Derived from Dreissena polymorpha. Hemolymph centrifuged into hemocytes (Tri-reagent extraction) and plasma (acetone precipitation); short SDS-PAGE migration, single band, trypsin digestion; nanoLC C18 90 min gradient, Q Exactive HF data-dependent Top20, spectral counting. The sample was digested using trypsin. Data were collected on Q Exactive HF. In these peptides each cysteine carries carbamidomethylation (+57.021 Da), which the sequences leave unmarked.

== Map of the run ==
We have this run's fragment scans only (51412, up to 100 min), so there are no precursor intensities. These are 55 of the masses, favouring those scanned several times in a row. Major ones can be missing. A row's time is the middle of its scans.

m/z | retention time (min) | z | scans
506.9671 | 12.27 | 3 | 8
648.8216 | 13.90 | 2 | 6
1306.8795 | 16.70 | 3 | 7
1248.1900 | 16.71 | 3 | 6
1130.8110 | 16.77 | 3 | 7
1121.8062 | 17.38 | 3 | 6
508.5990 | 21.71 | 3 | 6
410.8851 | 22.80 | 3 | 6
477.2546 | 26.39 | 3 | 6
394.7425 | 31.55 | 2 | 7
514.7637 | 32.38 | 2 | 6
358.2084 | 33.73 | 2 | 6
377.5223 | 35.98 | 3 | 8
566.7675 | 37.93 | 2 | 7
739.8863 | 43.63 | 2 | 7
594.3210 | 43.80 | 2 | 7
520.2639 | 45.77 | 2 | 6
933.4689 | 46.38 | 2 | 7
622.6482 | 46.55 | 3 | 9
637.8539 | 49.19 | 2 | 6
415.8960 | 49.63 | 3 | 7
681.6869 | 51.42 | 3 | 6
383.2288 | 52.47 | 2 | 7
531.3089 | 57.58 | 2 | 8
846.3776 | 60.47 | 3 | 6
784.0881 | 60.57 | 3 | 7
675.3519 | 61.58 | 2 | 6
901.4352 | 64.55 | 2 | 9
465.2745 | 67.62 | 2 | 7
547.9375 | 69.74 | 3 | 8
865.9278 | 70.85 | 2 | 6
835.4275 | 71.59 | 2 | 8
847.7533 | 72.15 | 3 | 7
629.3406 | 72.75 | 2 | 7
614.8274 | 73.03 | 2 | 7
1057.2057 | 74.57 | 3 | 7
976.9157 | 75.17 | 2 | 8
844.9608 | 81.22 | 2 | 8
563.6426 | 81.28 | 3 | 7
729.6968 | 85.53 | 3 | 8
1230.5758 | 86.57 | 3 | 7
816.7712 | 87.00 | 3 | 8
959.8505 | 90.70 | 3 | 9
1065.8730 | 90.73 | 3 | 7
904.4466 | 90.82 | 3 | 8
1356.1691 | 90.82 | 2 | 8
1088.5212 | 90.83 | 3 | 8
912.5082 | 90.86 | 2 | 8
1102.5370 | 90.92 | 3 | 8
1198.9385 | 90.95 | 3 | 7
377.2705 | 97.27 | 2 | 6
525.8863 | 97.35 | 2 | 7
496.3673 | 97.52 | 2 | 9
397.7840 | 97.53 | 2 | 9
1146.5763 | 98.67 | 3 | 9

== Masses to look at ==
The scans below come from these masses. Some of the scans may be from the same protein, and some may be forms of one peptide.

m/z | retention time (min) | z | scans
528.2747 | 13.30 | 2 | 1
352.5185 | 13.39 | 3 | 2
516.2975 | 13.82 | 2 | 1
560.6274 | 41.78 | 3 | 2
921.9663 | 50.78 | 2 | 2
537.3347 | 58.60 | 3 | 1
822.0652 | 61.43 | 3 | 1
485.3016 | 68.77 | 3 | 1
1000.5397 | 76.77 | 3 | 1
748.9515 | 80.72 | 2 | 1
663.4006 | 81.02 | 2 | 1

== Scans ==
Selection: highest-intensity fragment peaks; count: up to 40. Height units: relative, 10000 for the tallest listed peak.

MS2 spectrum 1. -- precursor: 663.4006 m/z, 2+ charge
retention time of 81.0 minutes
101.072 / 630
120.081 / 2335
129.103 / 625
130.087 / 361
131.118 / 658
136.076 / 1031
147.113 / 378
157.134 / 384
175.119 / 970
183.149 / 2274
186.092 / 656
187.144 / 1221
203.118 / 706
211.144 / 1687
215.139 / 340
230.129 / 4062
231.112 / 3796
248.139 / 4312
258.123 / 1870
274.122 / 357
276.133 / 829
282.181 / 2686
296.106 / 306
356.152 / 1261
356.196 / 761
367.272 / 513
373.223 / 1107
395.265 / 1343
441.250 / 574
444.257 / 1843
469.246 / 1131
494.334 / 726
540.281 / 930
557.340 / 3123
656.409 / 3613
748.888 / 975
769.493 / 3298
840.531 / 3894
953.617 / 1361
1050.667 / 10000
Candidate peptides:
1. QFPLALVLAPTR 0.99
Source protein: RNA helicase (DPMN_135998, A0A9D4JDD9)
Annotation:
101.072 / 630 [a1]
120.081 / 2335 [F immonium]
129.103 / 625 [none]
130.087 / 361 [none]
131.118 / 658 [none]
136.076 / 1031 [none]
147.113 / 378 [none]
157.134 / 384 [none]
175.119 / 970 [y1]
183.149 / 2274 [int. PL-CO]
186.092 / 656 [none]
187.144 / 1221 [none]
203.118 / 706 [none]
211.144 / 1687 [int. PL]
215.139 / 340 [none]
230.129 / 4062 [none]
231.112 / 3796 [none]
248.139 / 4312 [a2]
258.123 / 1870 [b2-H2O]
274.122 / 357 [none]
276.133 / 829 [b2]
282.181 / 2686 [int. PLA]
296.106 / 306 [none]
356.152 / 1261 [none]
356.196 / 761 [y3-NH3]
367.272 / 513 [none]
373.223 / 1107 [y3]
395.265 / 1343 [int. PLAL]
441.250 / 574 [none]
444.257 / 1843 [y4]
469.246 / 1131 [b4-NH3]
494.334 / 726 [int. PLALV]
540.281 / 930 [b5-NH3]
557.340 / 3123 [y5]
656.409 / 3613 [y6]
748.888 / 975 [none]
769.493 / 3298 [y7]
840.531 / 3894 [y8]
953.617 / 1361 [y9]
1050.667 / 10000 [y10]

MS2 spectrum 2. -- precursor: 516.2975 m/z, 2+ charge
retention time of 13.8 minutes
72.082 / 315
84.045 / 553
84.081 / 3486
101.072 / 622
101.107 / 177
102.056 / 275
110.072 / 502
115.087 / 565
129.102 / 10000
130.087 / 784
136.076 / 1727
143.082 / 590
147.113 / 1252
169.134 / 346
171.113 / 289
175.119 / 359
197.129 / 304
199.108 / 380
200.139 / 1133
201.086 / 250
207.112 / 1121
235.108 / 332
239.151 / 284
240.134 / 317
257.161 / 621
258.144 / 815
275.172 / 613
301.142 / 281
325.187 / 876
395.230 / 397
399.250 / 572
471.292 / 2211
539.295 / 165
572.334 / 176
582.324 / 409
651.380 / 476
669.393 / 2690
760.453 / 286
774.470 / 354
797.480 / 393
Candidate peptides:
1. YAKPTPVQK 0.99
Source protein: RNA helicase (DPMN_135998, A0A9D4JDD9)
Annotation:
72.082 / 315 [V immonium]
84.045 / 553 [Q-NH3 immonium]
84.081 / 3486 [K-NH3 immonium]
101.072 / 622 [Q immonium]
101.107 / 177 [K immonium]
102.056 / 275 [none]
110.072 / 502 [none]
115.087 / 565 [none]
129.102 / 10000 [y1-H2O]
130.087 / 784 [y1-NH3]
136.076 / 1727 [Y immonium]
143.082 / 590 [none]
147.113 / 1252 [y1]
169.134 / 346 [none]
171.113 / 289 [none]
175.119 / 359 [none]
197.129 / 304 [none]
199.108 / 380 [none]
200.139 / 1133 [none]
201.086 / 250 [none]
207.112 / 1121 [a2]
235.108 / 332 [b2]
239.151 / 284 [none]
240.134 / 317 [none]
257.161 / 621 [y2-H2O]
258.144 / 815 [y2-NH3]
275.172 / 613 [y2]
301.142 / 281 [none]
325.187 / 876 [int. PVQ]
395.230 / 397 [int. PTPV]
399.250 / 572 [y7^2+]
471.292 / 2211 [y4]
539.295 / 165 [none]
572.334 / 176 [none]
582.324 / 409 [none]
651.380 / 476 [y6-H2O]
669.393 / 2690 [y6]
760.453 / 286 [none]
774.470 / 354 [none]
797.480 / 393 [none]

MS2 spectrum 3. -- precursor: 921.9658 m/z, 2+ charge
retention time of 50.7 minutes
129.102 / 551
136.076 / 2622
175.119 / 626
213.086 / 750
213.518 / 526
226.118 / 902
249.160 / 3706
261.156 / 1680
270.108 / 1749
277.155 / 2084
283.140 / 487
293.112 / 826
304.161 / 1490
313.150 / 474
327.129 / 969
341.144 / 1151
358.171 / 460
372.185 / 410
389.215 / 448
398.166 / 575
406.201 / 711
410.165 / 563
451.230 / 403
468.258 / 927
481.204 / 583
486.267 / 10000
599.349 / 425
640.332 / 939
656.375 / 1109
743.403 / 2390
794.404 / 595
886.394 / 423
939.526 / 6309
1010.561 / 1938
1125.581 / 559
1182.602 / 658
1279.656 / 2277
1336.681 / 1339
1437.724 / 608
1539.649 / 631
Candidate peptides:
1. LYETGPGDAPVSGLPQGGK 0.99
Source protein: RNA helicase (DPMN_135998, A0A9D4JDD9)
Annotation:
129.102 / 551 [y1-H2O]
136.076 / 2622 [Y immonium]
175.119 / 626 [none]
213.086 / 750 [none]
213.518 / 526 [none]
226.118 / 902 [int. PQ]
249.160 / 3706 [a2]
261.156 / 1680 [y3]
270.108 / 1749 [int. PGD]
277.155 / 2084 [b2]
283.140 / 487 [int. PQG]
293.112 / 826 [int. YE]
304.161 / 1490 [none]
313.150 / 474 [int. TGPG]
327.129 / 969 [int. GPGD]
341.144 / 1151 [int. PGDA]
358.171 / 460 [none]
372.185 / 410 [y4-NH3]
389.215 / 448 [y4]
398.166 / 575 [none]
406.201 / 711 [b3]
410.165 / 563 [none]
451.230 / 403 [none]
468.258 / 927 [none]
481.204 / 583 [none]
486.267 / 10000 [y5]
599.349 / 425 [y6]
640.332 / 939 [y14^2+]
656.375 / 1109 [y7]
743.403 / 2390 [y8]
794.404 / 595 [none]
886.394 / 423 [b9-H2O]
939.526 / 6309 [y10]
1010.561 / 1938 [y11]
1125.581 / 559 [y12]
1182.602 / 658 [y13]
1279.656 / 2277 [y14]
1336.681 / 1339 [y15]
1437.724 / 608 [y16]
1539.649 / 631 [none]

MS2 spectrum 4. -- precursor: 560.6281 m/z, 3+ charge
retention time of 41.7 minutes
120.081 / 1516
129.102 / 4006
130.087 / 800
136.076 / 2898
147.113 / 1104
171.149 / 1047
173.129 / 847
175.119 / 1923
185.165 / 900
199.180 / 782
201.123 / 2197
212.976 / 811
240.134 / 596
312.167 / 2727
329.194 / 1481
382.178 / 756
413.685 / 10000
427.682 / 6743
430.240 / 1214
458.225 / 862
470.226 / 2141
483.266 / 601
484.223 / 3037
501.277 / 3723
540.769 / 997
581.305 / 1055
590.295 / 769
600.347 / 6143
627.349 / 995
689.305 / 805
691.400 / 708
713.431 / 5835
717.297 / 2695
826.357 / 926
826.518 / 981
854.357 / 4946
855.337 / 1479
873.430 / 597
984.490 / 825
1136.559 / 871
Candidate peptides:
1. DLDRGCHLLVATPGR 0.99
Source protein: RNA helicase (DPMN_135998, A0A9D4JDD9)
Annotation:
120.081 / 1516 [none]
129.102 / 4006 [none]
130.087 / 800 [none]
136.076 / 2898 [none]
147.113 / 1104 [none]
171.149 / 1047 [none]
173.129 / 847 [none]
175.119 / 1923 [y1]
185.165 / 900 [none]
199.180 / 782 [none]
201.123 / 2197 [a2]
212.976 / 811 [none]
240.134 / 596 [none]
312.167 / 2727 [y3-NH3]
329.194 / 1481 [y3]
382.178 / 756 [none]
413.685 / 10000 [none]
427.682 / 6743 [b7^2+]
430.240 / 1214 [y4]
458.225 / 862 [none]
470.226 / 2141 [none]
483.266 / 601 [y5-H2O]
484.223 / 3037 [b8^2+]
501.277 / 3723 [y5]
540.769 / 997 [b9^2+]
581.305 / 1055 [none]
590.295 / 769 [b10^2+]
600.347 / 6143 [y6]
627.349 / 995 [none]
689.305 / 805 [a6]
691.400 / 708 [none]
713.431 / 5835 [y7]
717.297 / 2695 [b6]
826.357 / 926 [a7]
826.518 / 981 [y8]
854.357 / 4946 [b7]
855.337 / 1479 [none]
873.430 / 597 [none]
984.490 / 825 [none]
1136.559 / 871 [none]

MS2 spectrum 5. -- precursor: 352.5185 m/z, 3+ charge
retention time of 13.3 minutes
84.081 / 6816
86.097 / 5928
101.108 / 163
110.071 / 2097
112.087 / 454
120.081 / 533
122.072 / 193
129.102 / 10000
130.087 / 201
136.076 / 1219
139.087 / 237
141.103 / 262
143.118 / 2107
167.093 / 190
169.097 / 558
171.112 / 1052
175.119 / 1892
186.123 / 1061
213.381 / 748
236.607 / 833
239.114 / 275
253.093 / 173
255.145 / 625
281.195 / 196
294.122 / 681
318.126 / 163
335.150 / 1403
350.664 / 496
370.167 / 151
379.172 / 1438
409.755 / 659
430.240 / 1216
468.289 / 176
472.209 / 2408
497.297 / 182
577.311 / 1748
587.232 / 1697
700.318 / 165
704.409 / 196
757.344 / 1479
Candidate peptides:
1. GKIGLDHCR 0.99
Source protein: RNA helicase (DPMN_135998, A0A9D4JDD9)
Annotation:
84.081 / 6816 [K-NH3 immonium]
86.097 / 5928 [L/I immonium]
101.108 / 163 [K immonium]
110.071 / 2097 [H immonium]
112.087 / 454 [R-NH3 immonium]
120.081 / 533 [none]
122.072 / 193 [none]
129.102 / 10000 [none]
130.087 / 201 [none]
136.076 / 1219 [none]
139.087 / 237 [none]
141.103 / 262 [b3-H2O^2+]
143.118 / 2107 [int. IG-CO]
167.093 / 190 [none]
169.097 / 558 [b2-NH3]
171.112 / 1052 [int. IG]
175.119 / 1892 [y1]
186.123 / 1061 [b2]
213.381 / 748 [none]
236.607 / 833 [y3^2+]
239.114 / 275 [none]
253.093 / 173 [int. DH]
255.145 / 625 [none]
281.195 / 196 [b3-H2O]
294.122 / 681 [y4^2+]
318.126 / 163 [y2-NH3]
335.150 / 1403 [y2]
350.664 / 496 [y5^2+]
370.167 / 151 [y6-H2O^2+]
379.172 / 1438 [y6^2+]
409.755 / 659 [none]
430.240 / 1216 [none]
468.289 / 176 [none]
472.209 / 2408 [y3]
497.297 / 182 [none]
577.311 / 1748 [none]
587.232 / 1697 [y4]
700.318 / 165 [y5]
704.409 / 196 [none]
757.344 / 1479 [y6]

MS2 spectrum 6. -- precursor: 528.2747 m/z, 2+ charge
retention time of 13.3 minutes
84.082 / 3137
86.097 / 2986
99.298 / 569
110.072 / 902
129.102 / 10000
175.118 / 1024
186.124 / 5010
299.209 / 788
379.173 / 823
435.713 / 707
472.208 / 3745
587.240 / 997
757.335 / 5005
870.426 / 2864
Same neutral mass as scan 5, at another charge and at about the same time. Shared peaks include that scan's b2, y1, y3, y4, y6 and y6^2+.
Candidate peptides:
1. GKIGLDHCR 0.99
Source protein: RNA helicase (DPMN_135998, A0A9D4JDD9)
Annotation:
84.082 / 3137 [K-NH3 immonium]
86.097 / 2986 [L/I immonium]
99.298 / 569 [none]
110.072 / 902 [H immonium]
129.102 / 10000 [none]
175.118 / 1024 [y1]
186.124 / 5010 [b2]
299.209 / 788 [b3]
379.173 / 823 [y6^2+]
435.713 / 707 [y7^2+]
472.208 / 3745 [y3]
587.240 / 997 [y4]
757.335 / 5005 [y6]
870.426 / 2864 [y7]

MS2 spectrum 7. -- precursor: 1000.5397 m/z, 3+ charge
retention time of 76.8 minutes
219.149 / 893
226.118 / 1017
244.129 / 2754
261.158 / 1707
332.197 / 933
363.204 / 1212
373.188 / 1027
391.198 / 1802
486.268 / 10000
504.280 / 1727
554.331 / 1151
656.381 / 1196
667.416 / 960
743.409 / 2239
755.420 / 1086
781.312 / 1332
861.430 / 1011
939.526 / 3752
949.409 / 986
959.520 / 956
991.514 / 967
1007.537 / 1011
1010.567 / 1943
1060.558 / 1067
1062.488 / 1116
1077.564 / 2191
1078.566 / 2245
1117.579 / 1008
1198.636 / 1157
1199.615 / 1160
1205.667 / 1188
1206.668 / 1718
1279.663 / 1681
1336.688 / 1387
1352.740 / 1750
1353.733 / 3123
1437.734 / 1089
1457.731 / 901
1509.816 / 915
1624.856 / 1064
Candidate peptides:
1. TAAFLVPTLNKLYETGPGDAPVSGLPQGGK with an M+1 precursor 0.90
Source protein: RNA helicase (DPMN_135998, A0A9D4JDD9)
Annotation:
219.149 / 893 [none]
226.118 / 1017 [b3-H2O]
244.129 / 2754 [b3]
261.158 / 1707 [y3]
332.197 / 933 [int. AFL]
363.204 / 1212 [y8-H2O^2+]
373.188 / 1027 [b4-H2O]
391.198 / 1802 [b4]
486.268 / 10000 [y5]
504.280 / 1727 [b5]
554.331 / 1151 [int. PTLNK]
656.381 / 1196 [y7]
667.416 / 960 [int. PTLNKL]
743.409 / 2239 [y8]
755.420 / 1086 [none]
781.312 / 1332 [none]
861.430 / 1011 [none]
939.526 / 3752 [y10]
949.409 / 986 [none]
959.520 / 956 [none]
991.514 / 967 [none]
1007.537 / 1011 [none]
1010.567 / 1943 [y11]
1060.558 / 1067 [none]
1062.488 / 1116 [none]
1077.564 / 2191 [none]
1078.566 / 2245 [none]
1117.579 / 1008 [none]
1198.636 / 1157 [y24^2+]
1199.615 / 1160 [none]
1205.667 / 1188 [none]
1206.668 / 1718 [none]
1279.663 / 1681 [y14]
1336.688 / 1387 [y15]
1352.740 / 1750 [none]
1353.733 / 3123 [none]
1437.734 / 1089 [y16]
1457.731 / 901 [none]
1509.816 / 915 [none]
1624.856 / 1064 [none]

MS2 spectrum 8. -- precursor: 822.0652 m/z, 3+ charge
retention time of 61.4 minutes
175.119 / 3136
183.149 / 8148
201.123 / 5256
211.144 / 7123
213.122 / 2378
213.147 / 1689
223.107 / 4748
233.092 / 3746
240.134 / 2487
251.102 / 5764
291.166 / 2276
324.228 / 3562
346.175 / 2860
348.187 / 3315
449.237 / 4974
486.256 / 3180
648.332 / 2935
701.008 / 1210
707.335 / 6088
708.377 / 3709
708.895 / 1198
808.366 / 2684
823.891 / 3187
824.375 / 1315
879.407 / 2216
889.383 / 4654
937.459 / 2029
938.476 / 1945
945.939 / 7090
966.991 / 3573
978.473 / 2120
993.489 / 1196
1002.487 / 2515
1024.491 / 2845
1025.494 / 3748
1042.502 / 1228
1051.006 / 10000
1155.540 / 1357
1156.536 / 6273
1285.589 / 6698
Candidate peptides:
1. YSIPIIMHDRDLMACAQTGSGK 0.99
Source protein: RNA helicase (DPMN_135998, A0A9D4JDD9)
Annotation:
175.119 / 3136 [none]
183.149 / 8148 [int. IP-CO]
201.123 / 5256 [int. SI]
211.144 / 7123 [int. IP]
213.122 / 2378 [none]
213.147 / 1689 [none]
223.107 / 4748 [a2]
233.092 / 3746 [b2-H2O]
240.134 / 2487 [none]
251.102 / 5764 [b2]
291.166 / 2276 [y3]
324.228 / 3562 [int. IPI]
346.175 / 2860 [b3-H2O]
348.187 / 3315 [y4]
449.237 / 4974 [y5]
486.256 / 3180 [none]
648.332 / 2935 [y7]
701.008 / 1210 [y19^3+]
707.335 / 6088 [none]
708.377 / 3709 [none]
708.895 / 1198 [none]
808.366 / 2684 [y8]
823.891 / 3187 [none]
824.375 / 1315 [none]
879.407 / 2216 [y9]
889.383 / 4654 [y16^2+]
937.459 / 2029 [none]
938.476 / 1945 [none]
945.939 / 7090 [y17^2+]
966.991 / 3573 [none]
978.473 / 2120 [none]
993.489 / 1196 [y18-H2O^2+]
1002.487 / 2515 [y18^2+]
1024.491 / 2845 [none]
1025.494 / 3748 [none]
1042.502 / 1228 [y19-NH3^2+]
1051.006 / 10000 [y19^2+]
1155.540 / 1357 [none]
1156.536 / 6273 [none]
1285.589 / 6698 [none]
Probably co-isolated: DIKEMSTEFQDAVK, 2+, precursor 820.90. Ions: b4 at 486.256, y8 at 937.459, y9 at 1024.491, y10 at 1155.540

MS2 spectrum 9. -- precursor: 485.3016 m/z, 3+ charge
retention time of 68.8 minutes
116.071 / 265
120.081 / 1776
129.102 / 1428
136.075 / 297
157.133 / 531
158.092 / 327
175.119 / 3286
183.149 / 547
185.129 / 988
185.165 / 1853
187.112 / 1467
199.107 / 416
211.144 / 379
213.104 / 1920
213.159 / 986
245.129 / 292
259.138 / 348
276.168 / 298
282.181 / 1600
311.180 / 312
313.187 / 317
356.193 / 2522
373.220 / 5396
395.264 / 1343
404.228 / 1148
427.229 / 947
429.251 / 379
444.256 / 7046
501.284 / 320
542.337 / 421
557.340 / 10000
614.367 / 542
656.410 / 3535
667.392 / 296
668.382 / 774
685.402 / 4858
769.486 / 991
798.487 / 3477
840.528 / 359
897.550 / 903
Against scan 1, this peptide measures about 128.10 Da heavier. The peaks in common include that scan's y1, y3, y4, y5, y6, y7 and y8. Moved by the same mass: scan 1's b2 to 404.228 (b3 here).
Candidate peptides:
1. KQFPLALVLAPTR 0.99
Source protein: RNA helicase (DPMN_135998, A0A9D4JDD9)
Annotation:
116.071 / 265 [none]
120.081 / 1776 [b2-H2O^2+]
129.102 / 1428 [none]
136.075 / 297 [none]
157.133 / 531 [int. LA-CO]
158.092 / 327 [y1-NH3]
175.119 / 3286 [y1]
183.149 / 547 [int. PL-CO]
185.129 / 988 [int. LA]
185.165 / 1853 [int. LV-CO]
187.112 / 1467 [y3^2+]
199.107 / 416 [int. PT]
211.144 / 379 [int. PL]
213.104 / 1920 [none]
213.159 / 986 [int. LV]
245.129 / 292 [int. FP]
259.138 / 348 [y2-NH3]
276.168 / 298 [y2]
282.181 / 1600 [int. PLA]
311.180 / 312 [none]
313.187 / 317 [none]
356.193 / 2522 [y3-NH3]
373.220 / 5396 [y3]
395.264 / 1343 [int. PLAL]
404.228 / 1148 [b3]
427.229 / 947 [y4-NH3]
429.251 / 379 [int. FPLA]
444.256 / 7046 [y4]
501.284 / 320 [b4]
542.337 / 421 [none]
557.340 / 10000 [y5]
614.367 / 542 [b5]
656.410 / 3535 [y6]
667.392 / 296 [b6-H2O]
668.382 / 774 [b6-NH3]
685.402 / 4858 [b6]
769.486 / 991 [y7]
798.487 / 3477 [b7]
840.528 / 359 [y8]
897.550 / 903 [b8]

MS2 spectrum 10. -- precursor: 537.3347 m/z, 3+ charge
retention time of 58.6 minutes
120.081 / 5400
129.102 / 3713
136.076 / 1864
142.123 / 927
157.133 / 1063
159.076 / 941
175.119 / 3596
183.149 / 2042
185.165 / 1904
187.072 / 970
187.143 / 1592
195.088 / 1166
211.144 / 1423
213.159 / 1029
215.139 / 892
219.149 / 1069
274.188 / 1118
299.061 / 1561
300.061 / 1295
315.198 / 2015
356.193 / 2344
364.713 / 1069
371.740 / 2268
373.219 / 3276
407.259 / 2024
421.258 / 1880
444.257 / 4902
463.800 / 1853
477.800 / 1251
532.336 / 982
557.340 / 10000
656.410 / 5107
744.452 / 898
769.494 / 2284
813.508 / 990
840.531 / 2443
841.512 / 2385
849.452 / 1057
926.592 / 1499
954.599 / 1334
Relative to scan 9, this peptide measures about 156.10 Da heavier. The peaks in common include scan 9's y1, y3, y4, y5, y6, y7 and y8. Shifted by that mass: that scan's b6 to 841.512 (b7 here), b7 to 954.599 (b8 here).
Candidate peptides:
1. RKQFPLALVLAPTR 0.99
Source protein: RNA helicase (DPMN_135998, A0A9D4JDD9)
Annotation:
120.081 / 5400 [F immonium]
129.102 / 3713 [none]
136.076 / 1864 [none]
142.123 / 927 [none]
157.133 / 1063 [none]
159.076 / 941 [none]
175.119 / 3596 [y1]
183.149 / 2042 [int. PL-CO]
185.165 / 1904 [int. LV-CO]
187.072 / 970 [none]
187.143 / 1592 [none]
195.088 / 1166 [none]
211.144 / 1423 [int. PL]
213.159 / 1029 [int. LV]
215.139 / 892 [none]
219.149 / 1069 [none]
274.188 / 1118 [none]
299.061 / 1561 [none]
300.061 / 1295 [none]
315.198 / 2015 [none]
356.193 / 2344 [y3-NH3]
364.713 / 1069 [none]
371.740 / 2268 [none]
373.219 / 3276 [y3]
407.259 / 2024 [none]
421.258 / 1880 [b7^2+]
444.257 / 4902 [y4]
463.800 / 1853 [none]
477.800 / 1251 [b8^2+]
532.336 / 982 [none]
557.340 / 10000 [y5]
656.410 / 5107 [y6]
744.452 / 898 [none]
769.494 / 2284 [y7]
813.508 / 990 [a7]
840.531 / 2443 [y8]
841.512 / 2385 [b7]
849.452 / 1057 [none]
926.592 / 1499 [a8]
954.599 / 1334 [b8]

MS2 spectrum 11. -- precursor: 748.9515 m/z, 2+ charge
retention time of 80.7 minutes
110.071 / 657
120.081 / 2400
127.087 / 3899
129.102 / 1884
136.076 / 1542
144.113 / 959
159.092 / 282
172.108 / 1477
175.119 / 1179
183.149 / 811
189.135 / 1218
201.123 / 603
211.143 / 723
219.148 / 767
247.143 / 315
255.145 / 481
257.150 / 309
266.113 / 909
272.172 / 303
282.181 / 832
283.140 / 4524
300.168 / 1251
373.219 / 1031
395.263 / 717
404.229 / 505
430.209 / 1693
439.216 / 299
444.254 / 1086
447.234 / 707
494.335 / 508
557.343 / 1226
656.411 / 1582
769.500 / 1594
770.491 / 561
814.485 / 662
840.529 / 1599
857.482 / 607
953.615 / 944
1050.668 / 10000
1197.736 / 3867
Against scan 9, the neutral mass is about 43.01 Da heavier. The peaks in common include that scan's y1, y3, y4, y5, y6, y7 and y8. Moved by the same mass: that scan's b3 to 447.234.
Candidate peptides:
1. K[Carbamyl]QFPLALVLAPTR 0.80
2. [Carbamyl]-KQFPLALVLAPTR 0.10
Source protein: RNA helicase (DPMN_135998, A0A9D4JDD9)
Annotation under the best match:
110.071 / 657 [none]
120.081 / 2400 [F immonium]
127.087 / 3899 [none]
129.102 / 1884 [none]
136.076 / 1542 [none]
144.113 / 959 [a1]
159.092 / 282 [none]
172.108 / 1477 [none]
175.119 / 1179 [y1]
183.149 / 811 [int. PL-CO]
189.135 / 1218 [none]
201.123 / 603 [none]
211.143 / 723 [int. PL]
219.148 / 767 [none]
247.143 / 315 [none]
255.145 / 481 [none]
257.150 / 309 [none]
266.113 / 909 [none]
272.172 / 303 [a2]
282.181 / 832 [int. PLA]
283.140 / 4524 [b2-NH3]
300.168 / 1251 [b2]
373.219 / 1031 [y3]
395.263 / 717 [int. PLAL]
404.229 / 505 [none]
430.209 / 1693 [b3-NH3]
439.216 / 299 [none]
444.254 / 1086 [y4]
447.234 / 707 [b3]
494.335 / 508 [int. PLALV]
557.343 / 1226 [y5]
656.411 / 1582 [y6]
769.500 / 1594 [y7]
770.491 / 561 [none]
814.485 / 662 [none]
840.529 / 1599 [y8]
857.482 / 607 [none]
953.615 / 944 [y9]
1050.668 / 10000 [y10]
1197.736 / 3867 [y11]

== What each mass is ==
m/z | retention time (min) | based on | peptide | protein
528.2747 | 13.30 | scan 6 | GKIGLDHCR | RNA helicase (A0A9D4JDD9)
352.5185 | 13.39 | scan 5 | GKIGLDHCR | RNA helicase (A0A9D4JDD9)
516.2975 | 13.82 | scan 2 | YAKPTPVQK | RNA helicase (A0A9D4JDD9)
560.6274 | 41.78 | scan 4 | DLDRGCHLLVATPGR | RNA helicase (A0A9D4JDD9)
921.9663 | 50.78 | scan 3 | LYETGPGDAPVSGLPQGGK | RNA helicase (A0A9D4JDD9)
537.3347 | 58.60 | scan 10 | RKQFPLALVLAPTR | RNA helicase (A0A9D4JDD9)
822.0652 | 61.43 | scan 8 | YSIPIIMHDRDLMACAQTGSGK | RNA helicase (A0A9D4JDD9)
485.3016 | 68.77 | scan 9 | KQFPLALVLAPTR | RNA helicase (A0A9D4JDD9)
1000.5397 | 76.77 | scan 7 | TAAFLVPTLNKLYETGPGDAPVSGLPQGGK with an M+1 precursor | RNA helicase (A0A9D4JDD9)
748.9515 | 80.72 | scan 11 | K[Carbamyl]QFPLALVLAPTR (site uncertain) | RNA helicase (A0A9D4JDD9)
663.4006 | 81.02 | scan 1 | QFPLALVLAPTR | RNA helicase (A0A9D4JDD9)

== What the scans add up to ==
- Scans 1, 2, 3, 4, 5, 6, 7, 8, 9, 10 and 11: 9 peptides of RNA helicase (DPMN_135998, A0A9D4JDD9). These scans cover residues 313-373, 377-390, 426-440 and 448-456 of its 784 residues.